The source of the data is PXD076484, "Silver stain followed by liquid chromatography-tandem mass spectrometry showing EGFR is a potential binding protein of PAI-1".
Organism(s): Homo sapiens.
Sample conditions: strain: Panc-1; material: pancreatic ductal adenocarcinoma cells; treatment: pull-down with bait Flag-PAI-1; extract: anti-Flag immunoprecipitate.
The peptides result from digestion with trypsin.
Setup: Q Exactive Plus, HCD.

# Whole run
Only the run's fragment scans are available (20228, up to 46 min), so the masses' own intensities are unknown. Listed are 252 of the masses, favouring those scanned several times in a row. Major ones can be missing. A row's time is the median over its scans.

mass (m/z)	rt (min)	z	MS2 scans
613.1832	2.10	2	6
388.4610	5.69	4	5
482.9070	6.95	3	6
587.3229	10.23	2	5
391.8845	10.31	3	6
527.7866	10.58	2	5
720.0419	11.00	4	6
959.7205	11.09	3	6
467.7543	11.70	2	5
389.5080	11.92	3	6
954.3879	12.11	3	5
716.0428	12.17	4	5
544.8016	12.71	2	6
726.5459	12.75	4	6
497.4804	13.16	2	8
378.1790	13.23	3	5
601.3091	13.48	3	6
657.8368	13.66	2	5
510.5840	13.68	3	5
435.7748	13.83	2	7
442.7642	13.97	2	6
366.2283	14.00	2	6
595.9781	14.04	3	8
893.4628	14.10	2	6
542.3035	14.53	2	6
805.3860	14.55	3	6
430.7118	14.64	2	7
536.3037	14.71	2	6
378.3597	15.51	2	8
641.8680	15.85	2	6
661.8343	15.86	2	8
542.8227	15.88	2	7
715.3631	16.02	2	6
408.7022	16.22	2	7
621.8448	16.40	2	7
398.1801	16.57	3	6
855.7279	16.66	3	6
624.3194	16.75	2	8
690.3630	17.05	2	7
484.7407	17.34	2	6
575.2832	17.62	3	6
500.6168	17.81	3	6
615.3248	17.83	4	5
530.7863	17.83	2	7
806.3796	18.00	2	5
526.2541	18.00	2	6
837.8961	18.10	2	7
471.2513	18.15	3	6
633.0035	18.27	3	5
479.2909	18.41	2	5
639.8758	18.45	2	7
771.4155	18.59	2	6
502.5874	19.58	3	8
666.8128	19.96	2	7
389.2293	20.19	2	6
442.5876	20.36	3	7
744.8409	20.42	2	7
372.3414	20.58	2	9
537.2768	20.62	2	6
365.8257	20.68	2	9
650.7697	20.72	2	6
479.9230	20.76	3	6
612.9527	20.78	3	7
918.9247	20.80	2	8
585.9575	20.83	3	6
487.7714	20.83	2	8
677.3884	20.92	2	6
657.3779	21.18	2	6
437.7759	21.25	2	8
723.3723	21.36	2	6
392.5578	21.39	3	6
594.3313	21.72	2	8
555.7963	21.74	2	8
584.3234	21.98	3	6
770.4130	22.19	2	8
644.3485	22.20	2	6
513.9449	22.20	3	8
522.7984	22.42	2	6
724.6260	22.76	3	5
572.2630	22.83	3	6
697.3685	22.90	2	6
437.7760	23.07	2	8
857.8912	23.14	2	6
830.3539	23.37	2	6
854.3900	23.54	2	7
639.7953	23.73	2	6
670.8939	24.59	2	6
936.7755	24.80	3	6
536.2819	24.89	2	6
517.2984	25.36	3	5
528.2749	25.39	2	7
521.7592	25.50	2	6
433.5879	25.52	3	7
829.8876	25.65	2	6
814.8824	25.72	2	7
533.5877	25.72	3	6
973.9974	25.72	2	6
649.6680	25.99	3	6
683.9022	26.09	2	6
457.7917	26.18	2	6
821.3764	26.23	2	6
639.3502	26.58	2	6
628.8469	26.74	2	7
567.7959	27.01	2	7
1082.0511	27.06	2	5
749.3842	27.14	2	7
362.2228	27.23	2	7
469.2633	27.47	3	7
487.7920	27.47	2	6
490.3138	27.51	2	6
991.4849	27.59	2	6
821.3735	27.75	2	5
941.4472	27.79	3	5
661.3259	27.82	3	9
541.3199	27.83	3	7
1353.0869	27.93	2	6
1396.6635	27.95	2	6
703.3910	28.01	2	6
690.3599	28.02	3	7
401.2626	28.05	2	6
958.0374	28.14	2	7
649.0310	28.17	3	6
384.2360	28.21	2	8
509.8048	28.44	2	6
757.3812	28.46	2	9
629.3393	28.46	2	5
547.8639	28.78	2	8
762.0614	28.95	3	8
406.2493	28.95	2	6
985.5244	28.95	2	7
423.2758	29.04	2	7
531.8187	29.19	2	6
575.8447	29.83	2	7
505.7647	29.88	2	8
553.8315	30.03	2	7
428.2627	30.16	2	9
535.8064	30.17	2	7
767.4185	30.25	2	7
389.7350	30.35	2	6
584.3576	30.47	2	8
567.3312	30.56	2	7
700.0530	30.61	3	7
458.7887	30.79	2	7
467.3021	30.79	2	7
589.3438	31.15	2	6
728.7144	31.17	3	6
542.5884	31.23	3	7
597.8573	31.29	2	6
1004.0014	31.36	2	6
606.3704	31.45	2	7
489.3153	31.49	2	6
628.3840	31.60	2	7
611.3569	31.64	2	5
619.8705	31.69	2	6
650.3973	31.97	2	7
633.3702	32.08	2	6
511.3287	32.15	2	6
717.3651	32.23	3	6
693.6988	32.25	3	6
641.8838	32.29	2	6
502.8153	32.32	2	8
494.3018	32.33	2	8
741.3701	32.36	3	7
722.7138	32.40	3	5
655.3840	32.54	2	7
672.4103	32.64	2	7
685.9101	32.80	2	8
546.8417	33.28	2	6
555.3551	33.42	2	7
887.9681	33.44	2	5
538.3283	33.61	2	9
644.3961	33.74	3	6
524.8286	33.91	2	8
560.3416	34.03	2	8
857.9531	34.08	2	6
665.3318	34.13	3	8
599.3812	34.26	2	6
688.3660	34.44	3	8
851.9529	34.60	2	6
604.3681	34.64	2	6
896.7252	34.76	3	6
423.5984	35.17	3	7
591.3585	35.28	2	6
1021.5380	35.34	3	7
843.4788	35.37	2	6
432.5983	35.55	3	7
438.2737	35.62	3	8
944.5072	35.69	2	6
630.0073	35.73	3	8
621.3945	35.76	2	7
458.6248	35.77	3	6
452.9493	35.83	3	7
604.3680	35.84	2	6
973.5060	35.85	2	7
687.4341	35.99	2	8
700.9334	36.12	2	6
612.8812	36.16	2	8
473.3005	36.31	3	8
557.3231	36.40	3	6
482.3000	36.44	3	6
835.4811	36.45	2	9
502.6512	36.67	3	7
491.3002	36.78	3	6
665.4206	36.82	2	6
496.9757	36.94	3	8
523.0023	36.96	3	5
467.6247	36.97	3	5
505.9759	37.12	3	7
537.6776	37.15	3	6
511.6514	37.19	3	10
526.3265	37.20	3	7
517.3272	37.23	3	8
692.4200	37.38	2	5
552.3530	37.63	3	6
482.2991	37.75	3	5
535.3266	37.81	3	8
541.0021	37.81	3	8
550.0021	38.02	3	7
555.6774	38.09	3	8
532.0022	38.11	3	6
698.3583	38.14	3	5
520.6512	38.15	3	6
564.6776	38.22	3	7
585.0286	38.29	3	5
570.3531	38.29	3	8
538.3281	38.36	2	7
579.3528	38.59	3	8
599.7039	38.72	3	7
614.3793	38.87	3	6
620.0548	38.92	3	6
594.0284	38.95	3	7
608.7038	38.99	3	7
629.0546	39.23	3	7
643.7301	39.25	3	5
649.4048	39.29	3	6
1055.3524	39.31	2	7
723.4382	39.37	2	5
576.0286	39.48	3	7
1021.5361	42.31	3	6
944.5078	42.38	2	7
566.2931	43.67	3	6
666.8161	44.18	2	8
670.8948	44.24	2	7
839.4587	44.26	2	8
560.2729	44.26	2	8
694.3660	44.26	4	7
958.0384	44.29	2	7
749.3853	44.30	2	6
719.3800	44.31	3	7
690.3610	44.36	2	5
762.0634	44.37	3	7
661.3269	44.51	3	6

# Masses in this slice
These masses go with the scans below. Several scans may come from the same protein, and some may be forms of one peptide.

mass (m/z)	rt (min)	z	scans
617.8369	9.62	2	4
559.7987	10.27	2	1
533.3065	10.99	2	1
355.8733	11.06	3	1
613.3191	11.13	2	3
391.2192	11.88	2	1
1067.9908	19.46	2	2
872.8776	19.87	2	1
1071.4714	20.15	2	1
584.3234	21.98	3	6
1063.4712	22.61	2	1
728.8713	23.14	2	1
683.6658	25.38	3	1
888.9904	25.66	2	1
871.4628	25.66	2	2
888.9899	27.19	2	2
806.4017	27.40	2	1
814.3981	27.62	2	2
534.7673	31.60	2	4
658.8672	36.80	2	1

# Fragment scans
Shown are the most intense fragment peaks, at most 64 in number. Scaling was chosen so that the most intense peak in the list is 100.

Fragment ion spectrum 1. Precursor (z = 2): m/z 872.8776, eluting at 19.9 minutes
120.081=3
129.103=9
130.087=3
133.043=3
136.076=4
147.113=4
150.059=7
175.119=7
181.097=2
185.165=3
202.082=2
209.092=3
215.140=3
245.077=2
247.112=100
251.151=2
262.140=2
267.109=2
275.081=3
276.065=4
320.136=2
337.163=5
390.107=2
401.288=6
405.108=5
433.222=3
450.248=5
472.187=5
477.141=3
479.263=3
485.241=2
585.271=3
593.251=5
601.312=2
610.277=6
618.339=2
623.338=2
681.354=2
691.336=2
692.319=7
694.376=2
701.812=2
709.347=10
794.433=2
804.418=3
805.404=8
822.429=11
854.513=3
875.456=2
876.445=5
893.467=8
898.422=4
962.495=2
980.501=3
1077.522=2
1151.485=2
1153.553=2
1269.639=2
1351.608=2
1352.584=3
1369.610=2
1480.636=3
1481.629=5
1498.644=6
Interpreted peaks:
150.059: y1 +M
247.112: y2 +P
337.163: b3 +QAH
450.248: b4 +L
610.277: b5 +C(cam)
709.347: b6 +V
822.429: b7 +L
893.467: b8 +A
980.501: b9 +S
1369.610: b12 +NC(cam)D
1498.644: b13 +E
320.136: b3-NH3
433.222: b4-NH3
593.251: b5-NH3
691.336: b6-H2O
692.319: b6-NH3
804.418: b7-H2O
805.404: b7-NH3
875.456: b8-H2O
876.445: b8-NH3
962.495: b9-H2O
1077.522: b10-NH3
1352.584: b12-NH3
1480.636: b13-H2O
1481.629: b13-NH3
681.354: a6
794.433: a7
202.082: SN internal
245.077: DE internal
251.151: HL internal
275.081: NC(cam) internal
276.065: C(cam)D internal
390.107: NC(cam)D internal
405.108: C(cam)DE internal
477.141: SNC(cam)D internal
133.043: C(cam) immonium
Likeliest peptide: QAHLC(cam)VLASNC(cam)DEPM - confident

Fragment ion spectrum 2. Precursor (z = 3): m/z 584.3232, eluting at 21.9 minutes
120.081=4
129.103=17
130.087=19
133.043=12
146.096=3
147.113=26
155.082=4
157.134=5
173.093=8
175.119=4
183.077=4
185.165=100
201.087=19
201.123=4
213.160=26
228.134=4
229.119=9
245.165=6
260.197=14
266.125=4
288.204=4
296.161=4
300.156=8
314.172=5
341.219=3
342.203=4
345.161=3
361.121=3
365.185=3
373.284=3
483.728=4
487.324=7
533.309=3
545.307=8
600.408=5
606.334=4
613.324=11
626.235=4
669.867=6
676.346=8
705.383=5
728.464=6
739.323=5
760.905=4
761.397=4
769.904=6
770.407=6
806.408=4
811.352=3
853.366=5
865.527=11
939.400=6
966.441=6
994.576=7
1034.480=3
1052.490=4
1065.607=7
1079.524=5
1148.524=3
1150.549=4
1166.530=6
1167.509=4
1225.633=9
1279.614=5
Interpreted peaks:
147.113: y1 +K
260.197: y2 +I
373.284: y3 +L
487.324: y4 +N
600.408: y5 +I
728.464: y6 +Q
865.527: y7 +H
994.576: y8 +E
1065.607: y9 +A
533.309: y9^2+
1225.633: y10 +C(cam)
613.324: y10^2+
669.867: y11^2+ +L
705.383: y12^2+ +A
769.904: y13^2+ +E
213.160: b2 +LV
342.203: b3 +E
129.103: y1-H2O
130.087: y1-NH3
760.905: y13-H2O^2+
761.397: y13-NH3^2+
185.165: a2
173.093: EA-CO internal
183.077: EA-H2O internal
201.087: EA internal
201.123: VE-CO internal
228.134: IN internal
229.119: VE internal
266.125: HQ internal
296.161: EAL-H2O internal
300.156: VEA internal
314.172: EAL internal
341.219: INL internal
345.161: ALC(cam) internal
361.121: C(cam)AE internal
133.043: C(cam) immonium
770.407: y13^2+ isotope
Likeliest peptide: LVEALC(cam)AEHQINLIK - confident

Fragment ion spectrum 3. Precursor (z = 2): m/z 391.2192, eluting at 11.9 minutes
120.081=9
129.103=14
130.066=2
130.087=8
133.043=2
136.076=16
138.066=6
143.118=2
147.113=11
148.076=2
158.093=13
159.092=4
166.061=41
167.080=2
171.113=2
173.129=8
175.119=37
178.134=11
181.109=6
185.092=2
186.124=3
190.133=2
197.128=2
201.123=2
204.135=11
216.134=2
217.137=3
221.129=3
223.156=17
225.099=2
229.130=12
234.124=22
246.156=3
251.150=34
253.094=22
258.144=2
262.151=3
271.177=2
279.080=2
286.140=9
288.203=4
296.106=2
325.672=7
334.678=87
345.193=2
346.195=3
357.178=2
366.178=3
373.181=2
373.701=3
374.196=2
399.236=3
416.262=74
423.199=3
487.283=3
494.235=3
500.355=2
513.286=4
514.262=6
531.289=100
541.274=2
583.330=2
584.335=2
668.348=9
Interpreted peaks:
175.119: y1 +R
246.156: y2 +A
416.262: y4 +GL
531.289: y5 +D
668.348: y6 +H
334.678: y6^2+
251.150: b2 +IH
366.178: b3 +D
423.199: b4 +G
158.093: y1-NH3
229.130: y2-NH3
399.236: y4-NH3
514.262: y5-NH3
325.672: y6-H2O^2+
223.156: a2
143.118: GL-CO internal
171.113: GL internal
225.099: HD-CO internal
253.094: HD internal
286.140: DGL internal
357.178: DGLA internal
Likeliest peptide: IHDGLAR - confident

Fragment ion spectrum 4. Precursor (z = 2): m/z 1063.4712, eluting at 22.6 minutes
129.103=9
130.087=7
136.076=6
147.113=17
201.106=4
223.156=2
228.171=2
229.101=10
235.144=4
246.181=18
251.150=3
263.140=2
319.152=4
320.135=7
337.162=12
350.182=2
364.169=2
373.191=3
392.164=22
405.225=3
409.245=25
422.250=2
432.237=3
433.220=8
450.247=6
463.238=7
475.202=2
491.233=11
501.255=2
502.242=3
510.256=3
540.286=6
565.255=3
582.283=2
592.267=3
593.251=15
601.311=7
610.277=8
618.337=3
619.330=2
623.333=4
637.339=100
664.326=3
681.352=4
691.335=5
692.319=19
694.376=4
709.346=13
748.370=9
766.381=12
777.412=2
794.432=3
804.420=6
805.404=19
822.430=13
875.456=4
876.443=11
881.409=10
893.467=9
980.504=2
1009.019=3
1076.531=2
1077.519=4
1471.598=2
Relative to scan 1, this peptide measures about 381.19 Da heavier. Shared peaks include scan 1's b3, b4, b5, b6, b7, b8 and b9.
Interpreted peaks:
147.113: y1 +K
246.181: y2 +V
409.245: y3 +Y
540.286: y4 +M
637.339: y5 +P
766.381: y6 +E
881.409: y7 +D
337.162: b3 +QAH
450.247: b4 +L
610.277: b5 +C(cam)
709.346: b6 +V
822.430: b7 +L
893.467: b8 +A
980.504: b9 +S
129.103: y1-H2O
130.087: y1-NH3
228.171: y2-H2O
748.370: y6-H2O
319.152: b3-H2O
320.135: b3-NH3
432.237: b4-H2O
433.220: b4-NH3
592.267: b5-H2O
593.251: b5-NH3
691.335: b6-H2O
692.319: b6-NH3
804.420: b7-H2O
805.404: b7-NH3
875.456: b8-H2O
876.443: b8-NH3
1076.531: b10-H2O
1077.519: b10-NH3
1471.598: b13-H2O
422.250: a4
582.283: a5
681.352: a6
794.432: a7
201.106: PM-CO internal
223.156: HL-CO internal
229.101: PM internal
235.144: YV-CO internal
251.150: HL internal
263.140: YV internal
373.191: LC(cam)V internal
392.164: PMY internal
491.233: PMYV internal
136.076: Y immonium
Likeliest peptide: QAHLC(cam)VLASNC(triox)DEPMYVK - probable

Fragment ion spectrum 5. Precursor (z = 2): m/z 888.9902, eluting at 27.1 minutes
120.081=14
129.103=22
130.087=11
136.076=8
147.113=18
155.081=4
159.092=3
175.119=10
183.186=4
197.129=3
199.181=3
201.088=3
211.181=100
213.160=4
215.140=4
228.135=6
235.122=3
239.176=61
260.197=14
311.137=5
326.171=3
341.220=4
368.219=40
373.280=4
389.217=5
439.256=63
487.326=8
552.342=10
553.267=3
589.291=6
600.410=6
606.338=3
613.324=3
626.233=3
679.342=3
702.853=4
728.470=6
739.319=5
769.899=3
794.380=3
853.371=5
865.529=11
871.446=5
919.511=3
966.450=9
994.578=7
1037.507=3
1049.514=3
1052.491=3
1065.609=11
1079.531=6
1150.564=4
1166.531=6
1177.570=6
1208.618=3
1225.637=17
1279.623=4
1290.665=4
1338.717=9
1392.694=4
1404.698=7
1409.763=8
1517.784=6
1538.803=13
Compared with scan 2, this peptide measures about 26.02 Da heavier. Shared peaks include that scan's y5, y6, y7, y8, y9, y10, y10^2+ and y13^2+. Shifted by that mass: that scan's b2 to 239.176, b3 to 368.219.
Interpreted peaks:
147.113: y1 +K
260.197: y2 +I
373.280: y3 +L
487.326: y4 +N
600.410: y5 +I
728.470: y6 +Q
865.529: y7 +H
994.578: y8 +E
1065.609: y9 +A
1225.637: y10 +C(cam)
613.324: y10^2+
1338.717: y11 +L
1409.763: y12 +A
1538.803: y13 +E
769.899: y13^2+
239.176: b2 +(+26)-LV
368.219: b3 +E
439.256: b4 +A
552.342: b5 +L
1049.514: b9
1177.570: b10 +Q
589.291: b10^2+
1290.665: b11 +I
1404.698: b12 +N
702.853: b12^2+
1517.784: b13 +L
129.103: y1-H2O
130.087: y1-NH3
1208.618: y10-NH3
211.181: a2
201.088: EA internal
228.135: IN internal
341.220: INL internal
Likeliest peptide: (+26)-LVEALC(cam)AEHQINLIK - likely

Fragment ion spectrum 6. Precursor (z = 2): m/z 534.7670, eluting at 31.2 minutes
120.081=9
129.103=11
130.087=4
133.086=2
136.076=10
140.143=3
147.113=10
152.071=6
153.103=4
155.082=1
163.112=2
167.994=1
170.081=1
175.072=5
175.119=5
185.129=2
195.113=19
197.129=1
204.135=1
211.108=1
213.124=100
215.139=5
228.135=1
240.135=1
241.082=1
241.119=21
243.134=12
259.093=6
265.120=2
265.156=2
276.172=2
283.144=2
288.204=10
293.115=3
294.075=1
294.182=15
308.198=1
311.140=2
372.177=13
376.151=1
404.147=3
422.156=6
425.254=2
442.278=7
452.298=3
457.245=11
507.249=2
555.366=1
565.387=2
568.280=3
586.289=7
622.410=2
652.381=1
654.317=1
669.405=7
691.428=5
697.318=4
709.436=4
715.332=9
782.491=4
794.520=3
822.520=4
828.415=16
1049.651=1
Interpreted peaks:
147.113: y1 +K
294.182: y2 +F
457.245: y3 +Y
586.289: y4 +E
715.332: y5 +E
828.415: y6 +I
241.119: b2 +(+26)-DV
129.103: y1-H2O
130.087: y1-NH3
276.172: y2-H2O
568.280: y4-H2O
697.318: y5-H2O
213.124: a2
215.139: IE-CO internal
241.082: EE-H2O internal
243.134: IE internal
259.093: EE internal
265.120: EY-CO internal
283.144: YF-CO internal
293.115: EY internal
311.140: YF internal
372.177: IEE internal
404.147: EEY-H2O internal
422.156: EEY internal
120.081: F immonium
136.076: Y immonium
Likeliest peptide: (+26)-DVIEEYFK - probable

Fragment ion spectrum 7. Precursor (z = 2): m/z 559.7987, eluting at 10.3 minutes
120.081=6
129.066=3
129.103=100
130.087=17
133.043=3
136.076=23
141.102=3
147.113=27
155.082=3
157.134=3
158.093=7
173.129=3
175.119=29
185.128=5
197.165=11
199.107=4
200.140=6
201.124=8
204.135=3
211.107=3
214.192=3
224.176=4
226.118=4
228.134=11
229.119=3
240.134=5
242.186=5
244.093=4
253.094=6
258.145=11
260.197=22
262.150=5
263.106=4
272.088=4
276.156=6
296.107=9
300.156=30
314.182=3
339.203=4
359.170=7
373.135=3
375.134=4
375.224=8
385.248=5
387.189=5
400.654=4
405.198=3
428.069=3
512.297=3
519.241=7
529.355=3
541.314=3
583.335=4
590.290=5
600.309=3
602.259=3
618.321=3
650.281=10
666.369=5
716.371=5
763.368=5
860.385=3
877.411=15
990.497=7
Interpreted peaks:
147.113: y1 +K
276.156: y2 +E
405.198: y3 +E
519.241: y4 +N
650.281: y5 +M
763.368: y6 +I
877.411: y7 +N
990.497: y8 +I
242.186: b2 +KI
129.103: y1-H2O
130.087: y1-NH3
258.145: y2-H2O
387.189: y3-H2O
860.385: y7-NH3
224.176: b2-H2O
339.203: b3-NH3
583.335: b5-NH3
214.192: a2
373.135: NEE internal
375.134: MNE internal
Likeliest peptide: KINIMNEEK - confident

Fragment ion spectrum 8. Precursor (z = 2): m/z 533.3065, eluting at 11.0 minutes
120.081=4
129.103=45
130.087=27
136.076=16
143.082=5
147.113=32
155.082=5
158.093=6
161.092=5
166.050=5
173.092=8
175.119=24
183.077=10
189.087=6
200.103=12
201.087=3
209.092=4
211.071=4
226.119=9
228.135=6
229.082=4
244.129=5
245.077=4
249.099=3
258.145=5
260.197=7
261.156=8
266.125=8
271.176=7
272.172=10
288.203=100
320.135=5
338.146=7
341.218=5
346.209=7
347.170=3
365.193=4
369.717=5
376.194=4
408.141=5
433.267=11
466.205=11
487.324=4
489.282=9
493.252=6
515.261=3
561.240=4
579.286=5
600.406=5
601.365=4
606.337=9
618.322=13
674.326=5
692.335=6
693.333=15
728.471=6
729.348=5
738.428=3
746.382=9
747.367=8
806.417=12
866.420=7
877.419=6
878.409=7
Against scan 2, this peptide measures about 685.35 Da lighter. Shared peaks include that scan's y1, y2, y4, y5 and y6.
Interpreted peaks:
147.113: y1 +K
260.197: y2 +I
487.324: y4 +NL
600.406: y5 +I
728.471: y6 +Q
433.267: y7^2+ +H
201.087: b2 +AE
338.146: b3 +H
466.205: b4 +Q
579.286: b5 +I
693.333: b6 +N
347.170: b6^2+
806.417: b7 +L
129.103: y1-H2O
130.087: y1-NH3
183.077: b2-H2O
320.135: b3-H2O
173.092: a2
341.218: INL internal
493.252: HQIN internal
Likeliest peptide: AEHQINLIK - confident

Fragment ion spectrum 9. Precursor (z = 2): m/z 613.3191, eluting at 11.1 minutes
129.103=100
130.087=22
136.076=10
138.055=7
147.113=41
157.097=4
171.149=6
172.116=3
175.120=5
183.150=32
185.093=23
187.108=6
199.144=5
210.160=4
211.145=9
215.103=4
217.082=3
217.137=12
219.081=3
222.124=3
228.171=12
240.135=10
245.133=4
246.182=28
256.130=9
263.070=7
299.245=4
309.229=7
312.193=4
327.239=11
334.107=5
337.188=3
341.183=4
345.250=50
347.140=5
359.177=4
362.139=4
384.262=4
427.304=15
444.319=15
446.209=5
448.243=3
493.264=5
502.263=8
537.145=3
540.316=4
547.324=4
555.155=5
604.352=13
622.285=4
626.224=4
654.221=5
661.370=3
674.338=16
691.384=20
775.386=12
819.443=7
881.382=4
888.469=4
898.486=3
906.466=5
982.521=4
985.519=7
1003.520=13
Interpreted peaks:
147.113: y1 +K
246.182: y2 +V
345.250: y3 +V
444.319: y4 +V
604.352: y5 +C(cam)
691.384: y6 +S
228.171: b2 +KV
327.239: b3 +V
384.262: b4 +G
622.285: b6 +C(triox)S
881.382: b8 +C(cam)V
129.103: y1-H2O
130.087: y1-NH3
337.188: y6-H2O^2+
210.160: b2-H2O
211.145: b2-NH3
309.229: b3-H2O
299.245: a3
347.140: SC(cam)V internal
359.177: C(cam)VV internal
446.209: SC(cam)VV internal
Likeliest peptide: KVVGC(triox)SC(cam)VVVK - probable

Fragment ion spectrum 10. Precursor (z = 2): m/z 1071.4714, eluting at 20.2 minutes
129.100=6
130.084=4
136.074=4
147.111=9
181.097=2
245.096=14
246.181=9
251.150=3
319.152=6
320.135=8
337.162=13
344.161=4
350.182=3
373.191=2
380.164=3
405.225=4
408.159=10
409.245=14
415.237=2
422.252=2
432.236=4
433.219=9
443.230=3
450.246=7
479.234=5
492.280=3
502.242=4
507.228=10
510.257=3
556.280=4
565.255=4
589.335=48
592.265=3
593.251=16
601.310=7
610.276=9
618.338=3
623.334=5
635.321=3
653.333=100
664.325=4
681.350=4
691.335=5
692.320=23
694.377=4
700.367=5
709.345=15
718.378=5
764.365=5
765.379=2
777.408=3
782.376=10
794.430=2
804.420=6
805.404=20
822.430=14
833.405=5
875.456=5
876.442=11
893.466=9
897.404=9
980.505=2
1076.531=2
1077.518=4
Against scan 4, the neutral mass is about 16.00 Da heavier. Shared peaks include that scan's b5, b6, b7, b8, b9, y1, y2 and y3. Moved by the same mass: that scan's y4 to 556.280, y5 to 653.333, y6 to 782.376, y7 to 897.404.
Interpreted peaks:
147.111: y1 +K
246.181: y2 +V
409.245: y3 +Y
556.280: y4 +M(ox)
653.333: y5 +P
782.376: y6 +E
897.404: y7 +D
337.162: b3 +QAH
450.246: b4 +L
610.276: b5 +C(cam)
709.345: b6 +V
822.430: b7 +L
893.466: b8 +A
980.505: b9 +S
130.084: y1-NH3
492.280: y4-CH4SO
589.335: y5-CH4SO
718.378: y6-CH4SO
764.365: y6-H2O
833.405: y7-CH4SO
319.152: b3-H2O
320.135: b3-NH3
432.236: b4-H2O
433.219: b4-NH3
592.265: b5-H2O
593.251: b5-NH3
691.335: b6-H2O
692.320: b6-NH3
804.420: b7-H2O
805.404: b7-NH3
875.456: b8-H2O
876.442: b8-NH3
1076.531: b10-H2O
1077.518: b10-NH3
422.252: a4
681.350: a6
794.430: a7
245.096: PM(ox) internal
251.150: HL internal
373.191: LC(cam)V internal
408.159: PM(ox)Y internal
507.228: PM(ox)YV internal
136.074: Y immonium
Likeliest peptide: QAHLC(cam)VLASNC(triox)DEPM(ox)YVK - probable

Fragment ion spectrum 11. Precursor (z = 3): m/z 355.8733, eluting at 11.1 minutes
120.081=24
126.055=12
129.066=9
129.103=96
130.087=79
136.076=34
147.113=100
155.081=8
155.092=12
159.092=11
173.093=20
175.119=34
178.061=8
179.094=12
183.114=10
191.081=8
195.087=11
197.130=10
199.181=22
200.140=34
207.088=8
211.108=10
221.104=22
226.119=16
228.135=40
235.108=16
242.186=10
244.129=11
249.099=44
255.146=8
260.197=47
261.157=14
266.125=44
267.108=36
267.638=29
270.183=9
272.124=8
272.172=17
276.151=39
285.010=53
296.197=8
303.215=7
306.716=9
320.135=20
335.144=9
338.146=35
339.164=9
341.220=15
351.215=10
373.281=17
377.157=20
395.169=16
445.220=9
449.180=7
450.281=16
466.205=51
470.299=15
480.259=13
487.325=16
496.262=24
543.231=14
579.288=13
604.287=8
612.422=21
Same neutral mass as scan 8, at another charge and at about the same time. The peaks in common include scan 8's b3, b4, b5, y1, y2 and y4.
Interpreted peaks:
147.113: y1 +K
260.197: y2 +I
373.281: y3 +L
487.325: y4 +N
338.146: b3 +AEH
466.205: b4 +Q
579.288: b5 +I
129.103: y1-H2O
130.087: y1-NH3
242.186: y2-H2O
470.299: y4-NH3
320.135: b3-H2O
449.180: b4-NH3
173.093: a2
341.220: INL internal
377.157: EHQ-H2O internal
395.169: EHQ internal
Likeliest peptide: AEHQINLIK - confident

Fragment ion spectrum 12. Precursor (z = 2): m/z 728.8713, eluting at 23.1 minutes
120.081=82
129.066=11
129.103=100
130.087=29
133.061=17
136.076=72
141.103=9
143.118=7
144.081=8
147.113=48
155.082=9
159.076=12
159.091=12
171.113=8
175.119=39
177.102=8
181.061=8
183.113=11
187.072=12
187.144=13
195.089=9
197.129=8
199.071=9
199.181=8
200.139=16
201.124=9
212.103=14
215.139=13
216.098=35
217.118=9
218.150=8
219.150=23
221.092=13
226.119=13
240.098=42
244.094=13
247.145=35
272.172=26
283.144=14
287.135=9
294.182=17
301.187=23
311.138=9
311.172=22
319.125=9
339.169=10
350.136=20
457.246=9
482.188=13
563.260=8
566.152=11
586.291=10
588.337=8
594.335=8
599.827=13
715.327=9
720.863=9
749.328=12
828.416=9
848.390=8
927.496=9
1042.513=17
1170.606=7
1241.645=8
Compared with scan 6, this peptide measures about 388.21 Da heavier. Shared peaks include scan 6's y1, y2, y3, y4, y5 and y6.
Interpreted peaks:
147.113: y1 +K
294.182: y2 +F
457.246: y3 +Y
586.291: y4 +E
715.327: y5 +E
828.416: y6 +I
1042.513: y8 +DV
1170.606: y9 +K
1241.645: y10 +A
216.098: b2 +SQ
287.135: b3 +A
129.103: y1-H2O
130.087: y1-NH3
199.071: b2-NH3
120.081: F immonium
136.076: Y immonium
Likeliest peptide: SQAKDVIEEYFK - confident

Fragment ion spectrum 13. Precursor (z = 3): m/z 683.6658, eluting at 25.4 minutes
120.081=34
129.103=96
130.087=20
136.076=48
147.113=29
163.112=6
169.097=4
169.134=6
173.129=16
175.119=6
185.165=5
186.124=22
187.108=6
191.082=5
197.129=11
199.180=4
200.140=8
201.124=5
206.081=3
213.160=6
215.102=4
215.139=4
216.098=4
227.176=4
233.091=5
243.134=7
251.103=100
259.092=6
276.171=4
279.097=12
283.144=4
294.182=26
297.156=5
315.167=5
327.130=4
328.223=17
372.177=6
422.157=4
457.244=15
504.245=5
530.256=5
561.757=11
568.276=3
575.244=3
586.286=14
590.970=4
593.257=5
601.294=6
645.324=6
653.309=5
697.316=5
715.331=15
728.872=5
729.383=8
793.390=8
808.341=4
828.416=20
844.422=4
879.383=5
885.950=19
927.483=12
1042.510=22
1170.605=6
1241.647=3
Relative to scan 12, the neutral mass is about 592.25 Da heavier. The peaks in common include scan 12's y2, y3, y4, y5, y6, y8, y9 and y10. Moved by the same mass: that scan's b2 to 808.341 (b7 here), b3 to 879.383 (b8 here).
Interpreted peaks:
147.113: y1 +K
294.182: y2 +F
457.244: y3 +Y
586.286: y4 +E
715.331: y5 +E
828.416: y6 +I
927.483: y7 +V
1042.510: y8 +D
1170.605: y9 +K
1241.647: y10 +A
728.872: y12^2+ +SQ
793.390: y13^2+ +E
885.950: y15^2+ +GK
590.970: y15^3+
645.324: y16^3+ +Y
279.097: b2 +DY
593.257: b5 +GKE
808.341: b7 +SQ
879.383: b8 +A
504.245: b9^2+ +K
561.757: b10^2+ +D
129.103: y1-H2O
130.087: y1-NH3
276.171: y2-H2O
568.276: y4-H2O
697.316: y5-H2O
575.244: b5-H2O
251.103: a2
185.165: VI-CO internal
186.124: GK internal
187.108: DV-CO internal
200.140: AK internal
213.160: VI internal
215.102: DV internal
215.139: IE-CO internal
216.098: SQ internal
243.134: IE internal
259.092: EE internal
297.156: GKE-H2O internal
315.167: GKE internal
372.177: IEE internal
422.157: EEY internal
120.081: F immonium
136.076: Y immonium
Likeliest peptide: DYGKESQAKDVIEEYFK - confident

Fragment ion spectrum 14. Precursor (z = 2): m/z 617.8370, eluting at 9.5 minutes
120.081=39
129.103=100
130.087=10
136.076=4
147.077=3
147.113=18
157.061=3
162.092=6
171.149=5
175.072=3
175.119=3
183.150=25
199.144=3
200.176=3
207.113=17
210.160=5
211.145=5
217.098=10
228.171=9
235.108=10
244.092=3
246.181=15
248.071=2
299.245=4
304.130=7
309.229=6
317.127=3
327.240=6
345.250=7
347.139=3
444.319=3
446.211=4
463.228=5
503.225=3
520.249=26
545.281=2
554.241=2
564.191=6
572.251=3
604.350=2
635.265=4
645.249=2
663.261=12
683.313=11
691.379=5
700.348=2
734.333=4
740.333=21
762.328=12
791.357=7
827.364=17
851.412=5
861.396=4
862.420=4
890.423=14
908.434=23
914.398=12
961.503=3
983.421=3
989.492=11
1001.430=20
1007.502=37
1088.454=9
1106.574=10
Against scan 9, this peptide measures about 9.04 Da heavier. Recurring here: that scan's b2, b3, y1, y2, y3, y4, y5 and y6. Moved by the same mass: that scan's b8 to 890.423.
Interpreted peaks:
147.113: y1 +K
246.181: y2 +V
345.250: y3 +V
444.319: y4 +V
604.350: y5 +C(cam)
691.379: y6 +S
851.412: y7 +C(cam)
908.434: y8 +G
1007.502: y9 +V
1106.574: y10 +V
228.171: b2 +KV
327.240: b3 +V
791.357: b7
890.423: b8 +V
989.492: b9 +V
129.103: y1-H2O
130.087: y1-NH3
446.211: y8-NH3^2+
545.281: y10-NH3^2+
210.160: b2-H2O
211.145: b2-NH3
309.229: b3-H2O
200.176: a2
299.245: a3
961.503: a9
317.127: VGC(cam) internal
347.139: SC(cam)V internal
Likeliest peptide: KVVGC(cam)SC(cam)VVVK - confident
Likely also present: FSSSSGYGGGSSR, charge 2, m/z 618.27; its peaks: y1 175.119, b2 235.108, y5 463.228, y6 520.249, y7 683.313, y8 740.333, y9 827.364, y10 914.398, y11 1001.430

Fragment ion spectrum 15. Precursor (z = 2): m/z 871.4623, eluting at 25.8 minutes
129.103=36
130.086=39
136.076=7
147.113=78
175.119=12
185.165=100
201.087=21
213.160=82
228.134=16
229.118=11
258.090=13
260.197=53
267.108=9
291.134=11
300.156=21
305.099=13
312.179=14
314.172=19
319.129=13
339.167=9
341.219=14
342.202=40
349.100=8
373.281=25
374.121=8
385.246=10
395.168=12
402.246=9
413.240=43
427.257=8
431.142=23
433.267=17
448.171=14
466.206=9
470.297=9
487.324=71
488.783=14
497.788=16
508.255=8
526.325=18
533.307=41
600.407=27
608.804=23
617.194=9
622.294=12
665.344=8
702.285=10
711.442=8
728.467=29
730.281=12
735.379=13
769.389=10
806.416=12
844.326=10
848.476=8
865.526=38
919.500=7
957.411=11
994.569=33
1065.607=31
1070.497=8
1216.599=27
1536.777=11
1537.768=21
Relative to scan 2, the neutral mass is about 9.04 Da lighter. The peaks in common include that scan's y3, y4, y5, y6, y7, y8, y9 and y9^2+. Moved by the same mass, divided by the ion's charge: that scan's y10 to 1216.599, y10^2+ to 608.804, y11^2+ to 665.344.
Interpreted peaks:
147.113: y1 +K
260.197: y2 +I
373.281: y3 +L
487.324: y4 +N
600.407: y5 +I
728.467: y6 +Q
865.526: y7 +H
433.267: y7^2+
994.569: y8 +E
497.788: y8^2+
1065.607: y9 +A
533.307: y9^2+
1216.599: y10 +C(triox)
608.804: y10^2+
665.344: y11^2+ +L
213.160: b2 +LV
342.202: b3 +E
413.240: b4 +A
526.325: b5 +L
129.103: y1-H2O
130.086: y1-NH3
470.297: y4-NH3
711.442: y6-NH3
488.783: y8-H2O^2+
185.165: a2
385.246: a4
201.087: EA internal
228.134: IN internal
229.118: VE internal
267.108: EH internal
300.156: VEA internal
314.172: EAL internal
341.219: INL internal
395.168: EHQ internal
466.206: AEHQ internal
508.255: EHQI internal
Likeliest peptide: LVEALC(triox)AEHQINLIK - probable

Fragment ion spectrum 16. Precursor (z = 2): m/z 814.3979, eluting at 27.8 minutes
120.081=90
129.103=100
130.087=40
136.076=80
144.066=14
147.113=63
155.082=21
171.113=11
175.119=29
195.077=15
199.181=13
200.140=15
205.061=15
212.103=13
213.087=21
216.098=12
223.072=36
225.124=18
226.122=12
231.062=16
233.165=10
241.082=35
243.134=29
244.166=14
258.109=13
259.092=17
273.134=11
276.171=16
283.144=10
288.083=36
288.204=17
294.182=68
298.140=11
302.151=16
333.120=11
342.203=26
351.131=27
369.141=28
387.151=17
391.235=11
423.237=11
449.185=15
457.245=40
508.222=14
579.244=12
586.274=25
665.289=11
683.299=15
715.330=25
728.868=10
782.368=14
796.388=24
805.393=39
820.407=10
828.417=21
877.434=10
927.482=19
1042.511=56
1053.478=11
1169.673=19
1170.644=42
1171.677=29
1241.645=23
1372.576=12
Compared with scan 12, this peptide measures about 171.05 Da heavier. The peaks in common include that scan's y1, y2, y3, y5, y6 and y10. Moved by the same mass: scan 12's b2 to 387.151 (b3 here).
Interpreted peaks:
147.113: y1 +K
294.182: y2 +F
457.245: y3 +Y
715.330: y5 +EE
828.417: y6 +I
927.482: y7 +V
1241.645: y10 +AKD
728.868: y12^2+ +SQ
259.092: b2 +(ac)-ES
387.151: b3 +Q
1042.511: b9
129.103: y1-H2O
130.087: y1-NH3
276.171: y2-H2O
241.082: b2-H2O
369.141: b3-H2O
683.299: b6-H2O
782.368: b7-H2O
144.066: a1
805.393: parent-H2O^2+
200.140: AK internal
216.098: SQ internal
225.124: IE-H2O internal
243.134: IE internal
342.203: VIE internal
120.081: F immonium
136.076: Y immonium
Likeliest peptide: (ac)-ESQAKDVIEEYFK - probable

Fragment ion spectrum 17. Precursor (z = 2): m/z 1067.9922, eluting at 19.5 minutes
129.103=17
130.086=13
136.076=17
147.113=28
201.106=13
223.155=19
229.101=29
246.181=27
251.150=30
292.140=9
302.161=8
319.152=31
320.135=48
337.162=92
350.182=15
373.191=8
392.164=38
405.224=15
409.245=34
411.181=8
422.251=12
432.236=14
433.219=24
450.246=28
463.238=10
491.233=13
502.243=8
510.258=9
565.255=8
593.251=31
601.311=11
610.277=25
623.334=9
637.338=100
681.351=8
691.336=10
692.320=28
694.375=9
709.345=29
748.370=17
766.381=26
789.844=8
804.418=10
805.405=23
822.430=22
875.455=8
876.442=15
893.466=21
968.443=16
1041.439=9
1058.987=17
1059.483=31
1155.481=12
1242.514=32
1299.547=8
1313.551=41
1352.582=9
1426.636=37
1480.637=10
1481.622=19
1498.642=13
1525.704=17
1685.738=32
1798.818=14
Relative to scan 4, this peptide measures about 9.04 Da heavier. Recurring here: that scan's b6, b7, b8, y1, y2, y3, y5 and y6.
Interpreted peaks:
147.113: y1 +K
246.181: y2 +V
409.245: y3 +Y
637.338: y5 +PM
766.381: y6 +E
1041.439: y8 +C(cam)D
1155.481: y9 +N
1242.514: y10 +S
1313.551: y11 +A
1426.636: y12 +L
1525.704: y13 +V
1685.738: y14 +C(cam)
1798.818: y15 +L
968.443: y16^2+ +H
337.162: b3 +QAH
450.246: b4 +L
610.277: b5 +C(cam)
709.345: b6 +V
822.430: b7 +L
893.466: b8 +A
1498.642: b13
129.103: y1-H2O
130.086: y1-NH3
748.370: y6-H2O
319.152: b3-H2O
320.135: b3-NH3
432.236: b4-H2O
433.219: b4-NH3
593.251: b5-NH3
691.336: b6-H2O
692.320: b6-NH3
804.418: b7-H2O
805.405: b7-NH3
875.455: b8-H2O
876.442: b8-NH3
1352.582: b12-NH3
1480.637: b13-H2O
1481.622: b13-NH3
789.844: b14-NH3^2+
422.251: a4
681.351: a6
1058.987: parent-H2O^2+
1059.483: parent-NH3^2+
201.106: PM-CO internal
223.155: HL-CO internal
229.101: PM internal
251.150: HL internal
373.191: LC(cam)V internal
392.164: PMY internal
411.181: HLC(cam) internal
491.233: PMYV internal
136.076: Y immonium
Likeliest peptide: QAHLC(cam)VLASNC(cam)DEPMYVK - confident

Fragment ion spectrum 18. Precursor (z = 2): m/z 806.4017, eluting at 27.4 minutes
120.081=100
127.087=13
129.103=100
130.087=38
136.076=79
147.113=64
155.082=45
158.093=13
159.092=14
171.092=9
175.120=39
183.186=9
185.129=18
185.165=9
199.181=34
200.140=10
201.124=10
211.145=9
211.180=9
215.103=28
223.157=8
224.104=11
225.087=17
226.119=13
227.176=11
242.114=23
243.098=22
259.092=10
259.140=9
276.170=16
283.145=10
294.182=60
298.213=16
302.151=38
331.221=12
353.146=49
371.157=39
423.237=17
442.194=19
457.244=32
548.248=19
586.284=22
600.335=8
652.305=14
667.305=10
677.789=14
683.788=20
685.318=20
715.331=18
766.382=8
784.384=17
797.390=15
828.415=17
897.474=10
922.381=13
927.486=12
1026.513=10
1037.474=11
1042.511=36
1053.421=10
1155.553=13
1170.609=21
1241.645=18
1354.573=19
Against scan 6, the neutral mass is about 543.27 Da heavier. Shared peaks include scan 6's y1, y2, y3, y4, y5 and y6. Moved by the same mass: that scan's b2 to 784.384 (b7 here).
Interpreted peaks:
147.113: y1 +K
294.182: y2 +F
457.244: y3 +Y
586.284: y4 +E
715.331: y5 +E
828.415: y6 +I
927.486: y7 +V
1042.511: y8 +D
1170.609: y9 +K
1241.645: y10 +A
243.098: b2 +(+26)-ES
371.157: b3 +Q
442.194: b4 +A
685.318: b6 +KD
784.384: b7 +V
897.474: b8 +I
1026.513: b9 +E
1155.553: b10 +E
129.103: y1-H2O
130.087: y1-NH3
276.170: y2-H2O
225.087: b2-H2O
353.146: b3-H2O
667.305: b6-H2O
766.382: b7-H2O
215.103: a2
797.390: parent-H2O^2+
200.140: AK internal
259.092: EE internal
120.081: F immonium
136.076: Y immonium
Likeliest peptide: (+26)-ESQAKDVIEEYFK - probable

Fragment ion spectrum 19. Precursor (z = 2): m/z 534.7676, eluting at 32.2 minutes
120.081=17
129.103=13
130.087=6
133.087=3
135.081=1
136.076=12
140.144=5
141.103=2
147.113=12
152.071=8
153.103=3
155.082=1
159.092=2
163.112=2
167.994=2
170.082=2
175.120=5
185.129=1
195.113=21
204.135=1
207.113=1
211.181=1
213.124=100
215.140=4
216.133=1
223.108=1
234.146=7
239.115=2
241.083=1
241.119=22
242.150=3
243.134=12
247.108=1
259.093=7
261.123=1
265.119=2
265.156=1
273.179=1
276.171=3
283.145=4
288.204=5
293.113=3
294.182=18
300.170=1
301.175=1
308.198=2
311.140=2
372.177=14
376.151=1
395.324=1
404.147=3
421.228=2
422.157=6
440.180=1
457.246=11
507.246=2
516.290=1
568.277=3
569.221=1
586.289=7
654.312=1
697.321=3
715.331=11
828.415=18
The same precursor as scan 6. Shared peaks include that scan's b2, y1, y2, y3, y4, y5 and y6.
Interpreted peaks:
147.113: y1 +K
294.182: y2 +F
457.246: y3 +Y
586.289: y4 +E
715.331: y5 +E
828.415: y6 +I
241.119: b2 +(+26)-DV
129.103: y1-H2O
130.087: y1-NH3
276.171: y2-H2O
568.277: y4-H2O
697.321: y5-H2O
223.108: b2-H2O
213.124: a2
215.140: IE-CO internal
241.083: EE-H2O internal
243.134: IE internal
259.093: EE internal
265.119: EY-CO internal
283.145: YF-CO internal
293.113: EY internal
311.140: YF internal
372.177: IEE internal
404.147: EEY-H2O internal
422.157: EEY internal
440.180: EYF internal
120.081: F immonium
136.076: Y immonium
Likeliest peptide: (+26)-DVIEEYFK - probable

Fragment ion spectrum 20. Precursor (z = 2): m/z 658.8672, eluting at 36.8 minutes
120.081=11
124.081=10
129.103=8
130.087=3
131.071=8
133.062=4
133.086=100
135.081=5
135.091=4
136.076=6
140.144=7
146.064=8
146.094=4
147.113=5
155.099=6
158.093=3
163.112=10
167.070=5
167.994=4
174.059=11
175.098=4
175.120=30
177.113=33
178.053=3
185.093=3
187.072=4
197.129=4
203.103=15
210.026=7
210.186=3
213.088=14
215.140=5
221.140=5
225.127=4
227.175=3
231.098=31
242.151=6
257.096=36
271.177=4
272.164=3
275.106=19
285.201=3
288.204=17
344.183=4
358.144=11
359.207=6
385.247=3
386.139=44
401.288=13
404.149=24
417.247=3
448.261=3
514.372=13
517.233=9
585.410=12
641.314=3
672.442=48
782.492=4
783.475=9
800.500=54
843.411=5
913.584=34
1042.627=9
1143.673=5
Interpreted peaks:
175.120: y1 +R
288.204: y2 +L
401.288: y3 +L
514.372: y4 +L
585.410: y5 +A
672.442: y6 +S
800.500: y7 +Q
913.584: y8 +L
1042.627: y9 +E
1143.673: y10 +T
174.059: b1 +(ac)-M
275.106: b2 +T
404.149: b3 +E
517.233: b4 +L
158.093: y1-NH3
271.177: y2-NH3
782.492: y7-H2O
783.475: y7-NH3
257.096: b2-H2O
386.139: b3-H2O
146.064: a1
203.103: TE-CO internal
213.088: TE-H2O internal
227.175: LL internal
231.098: TE internal
242.151: LQ internal
344.183: TEL internal
385.247: SALL internal
Likeliest peptide: (ac)-MTELQSALLLR - confident

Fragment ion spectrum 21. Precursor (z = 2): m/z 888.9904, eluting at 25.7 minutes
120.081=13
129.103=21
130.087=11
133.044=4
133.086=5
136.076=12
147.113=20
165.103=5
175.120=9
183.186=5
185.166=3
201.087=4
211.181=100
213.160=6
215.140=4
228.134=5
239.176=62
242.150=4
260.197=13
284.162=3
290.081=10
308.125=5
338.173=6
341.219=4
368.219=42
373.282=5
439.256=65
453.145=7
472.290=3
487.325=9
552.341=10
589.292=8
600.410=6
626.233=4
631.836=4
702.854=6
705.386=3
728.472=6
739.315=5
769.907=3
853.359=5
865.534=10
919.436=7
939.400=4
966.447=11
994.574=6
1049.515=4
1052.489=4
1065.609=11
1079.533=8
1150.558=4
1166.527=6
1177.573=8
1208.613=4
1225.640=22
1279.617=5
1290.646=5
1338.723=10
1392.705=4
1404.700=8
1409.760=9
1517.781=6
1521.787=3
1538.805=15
Against scan 2, this peptide measures about 26.02 Da heavier. Recurring here: that scan's y5, y6, y7, y8, y9, y10, y12^2+ and y13^2+. Moved by the same mass: that scan's b2 to 239.176, b3 to 368.219.
Interpreted peaks:
147.113: y1 +K
260.197: y2 +I
373.282: y3 +L
487.325: y4 +N
600.410: y5 +I
728.472: y6 +Q
865.534: y7 +H
994.574: y8 +E
1065.609: y9 +A
1225.640: y10 +C(cam)
1338.723: y11 +L
1409.760: y12 +A
705.386: y12^2+
1538.805: y13 +E
769.907: y13^2+
239.176: b2 +(+26)-LV
368.219: b3 +E
439.256: b4 +A
552.341: b5 +L
1049.515: b9
1177.573: b10 +Q
589.292: b10^2+
1290.646: b11 +I
1404.700: b12 +N
702.854: b12^2+
1517.781: b13 +L
129.103: y1-H2O
130.087: y1-NH3
1208.613: y10-NH3
1521.787: y13-NH3
211.181: a2
201.087: EA internal
228.134: IN internal
242.150: QI internal
341.219: INL internal
133.044: C(cam) immonium
Likeliest peptide: (+26)-LVEALC(cam)AEHQINLIK - likely

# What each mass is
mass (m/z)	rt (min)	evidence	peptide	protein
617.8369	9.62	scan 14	KVVGC(cam)SC(cam)VVVK	RPS12
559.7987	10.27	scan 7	KINIMNEEK	RBIS
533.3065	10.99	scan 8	AEHQINLIK	RPS12
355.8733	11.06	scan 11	AEHQINLIK	RPS12
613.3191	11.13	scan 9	KVVGC(triox)SC(cam)VVVK	RPS12
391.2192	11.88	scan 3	IHDGLAR	RPS12
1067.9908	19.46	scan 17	QAHLC(cam)VLASNC(cam)DEPMYVK	RPS12
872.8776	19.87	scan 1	QAHLC(cam)VLASNC(cam)DEPM	RPS12
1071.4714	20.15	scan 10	QAHLC(cam)VLASNC(triox)DEPM(ox)YVK	RPS12
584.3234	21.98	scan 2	LVEALC(cam)AEHQINLIK	RPS12
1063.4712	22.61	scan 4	QAHLC(cam)VLASNC(triox)DEPMYVK	RPS12
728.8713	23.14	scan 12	SQAKDVIEEYFK	RPS12
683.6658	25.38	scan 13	DYGKESQAKDVIEEYFK	RPS12
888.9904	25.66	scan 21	(+26)-LVEALC(cam)AEHQINLIK (uncertain)	RPS12, if the peptide is right
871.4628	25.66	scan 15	LVEALC(triox)AEHQINLIK	RPS12
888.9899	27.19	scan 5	(+26)-LVEALC(cam)AEHQINLIK (uncertain)	RPS12, if the peptide is right
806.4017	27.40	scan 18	(+26)-ESQAKDVIEEYFK	RPS12
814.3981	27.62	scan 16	(ac)-ESQAKDVIEEYFK	RPS12
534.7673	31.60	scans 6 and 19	(+26)-DVIEEYFK	RPS12
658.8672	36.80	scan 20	(ac)-MTELQSALLLR	UBE2G1

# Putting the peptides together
- Scans 1, 2, 3, 4, 6, 8, 9, 10, 11, 12, 13, 14, 15, 16, 17, 18 and 19: 10 peptides of Small ribosomal subunit protein eS12 (RPS12, P25398). These scans cover residues 27-33, 46-78 and 102-129 of its 132 residues. Scans 5 and 21 may belong here too.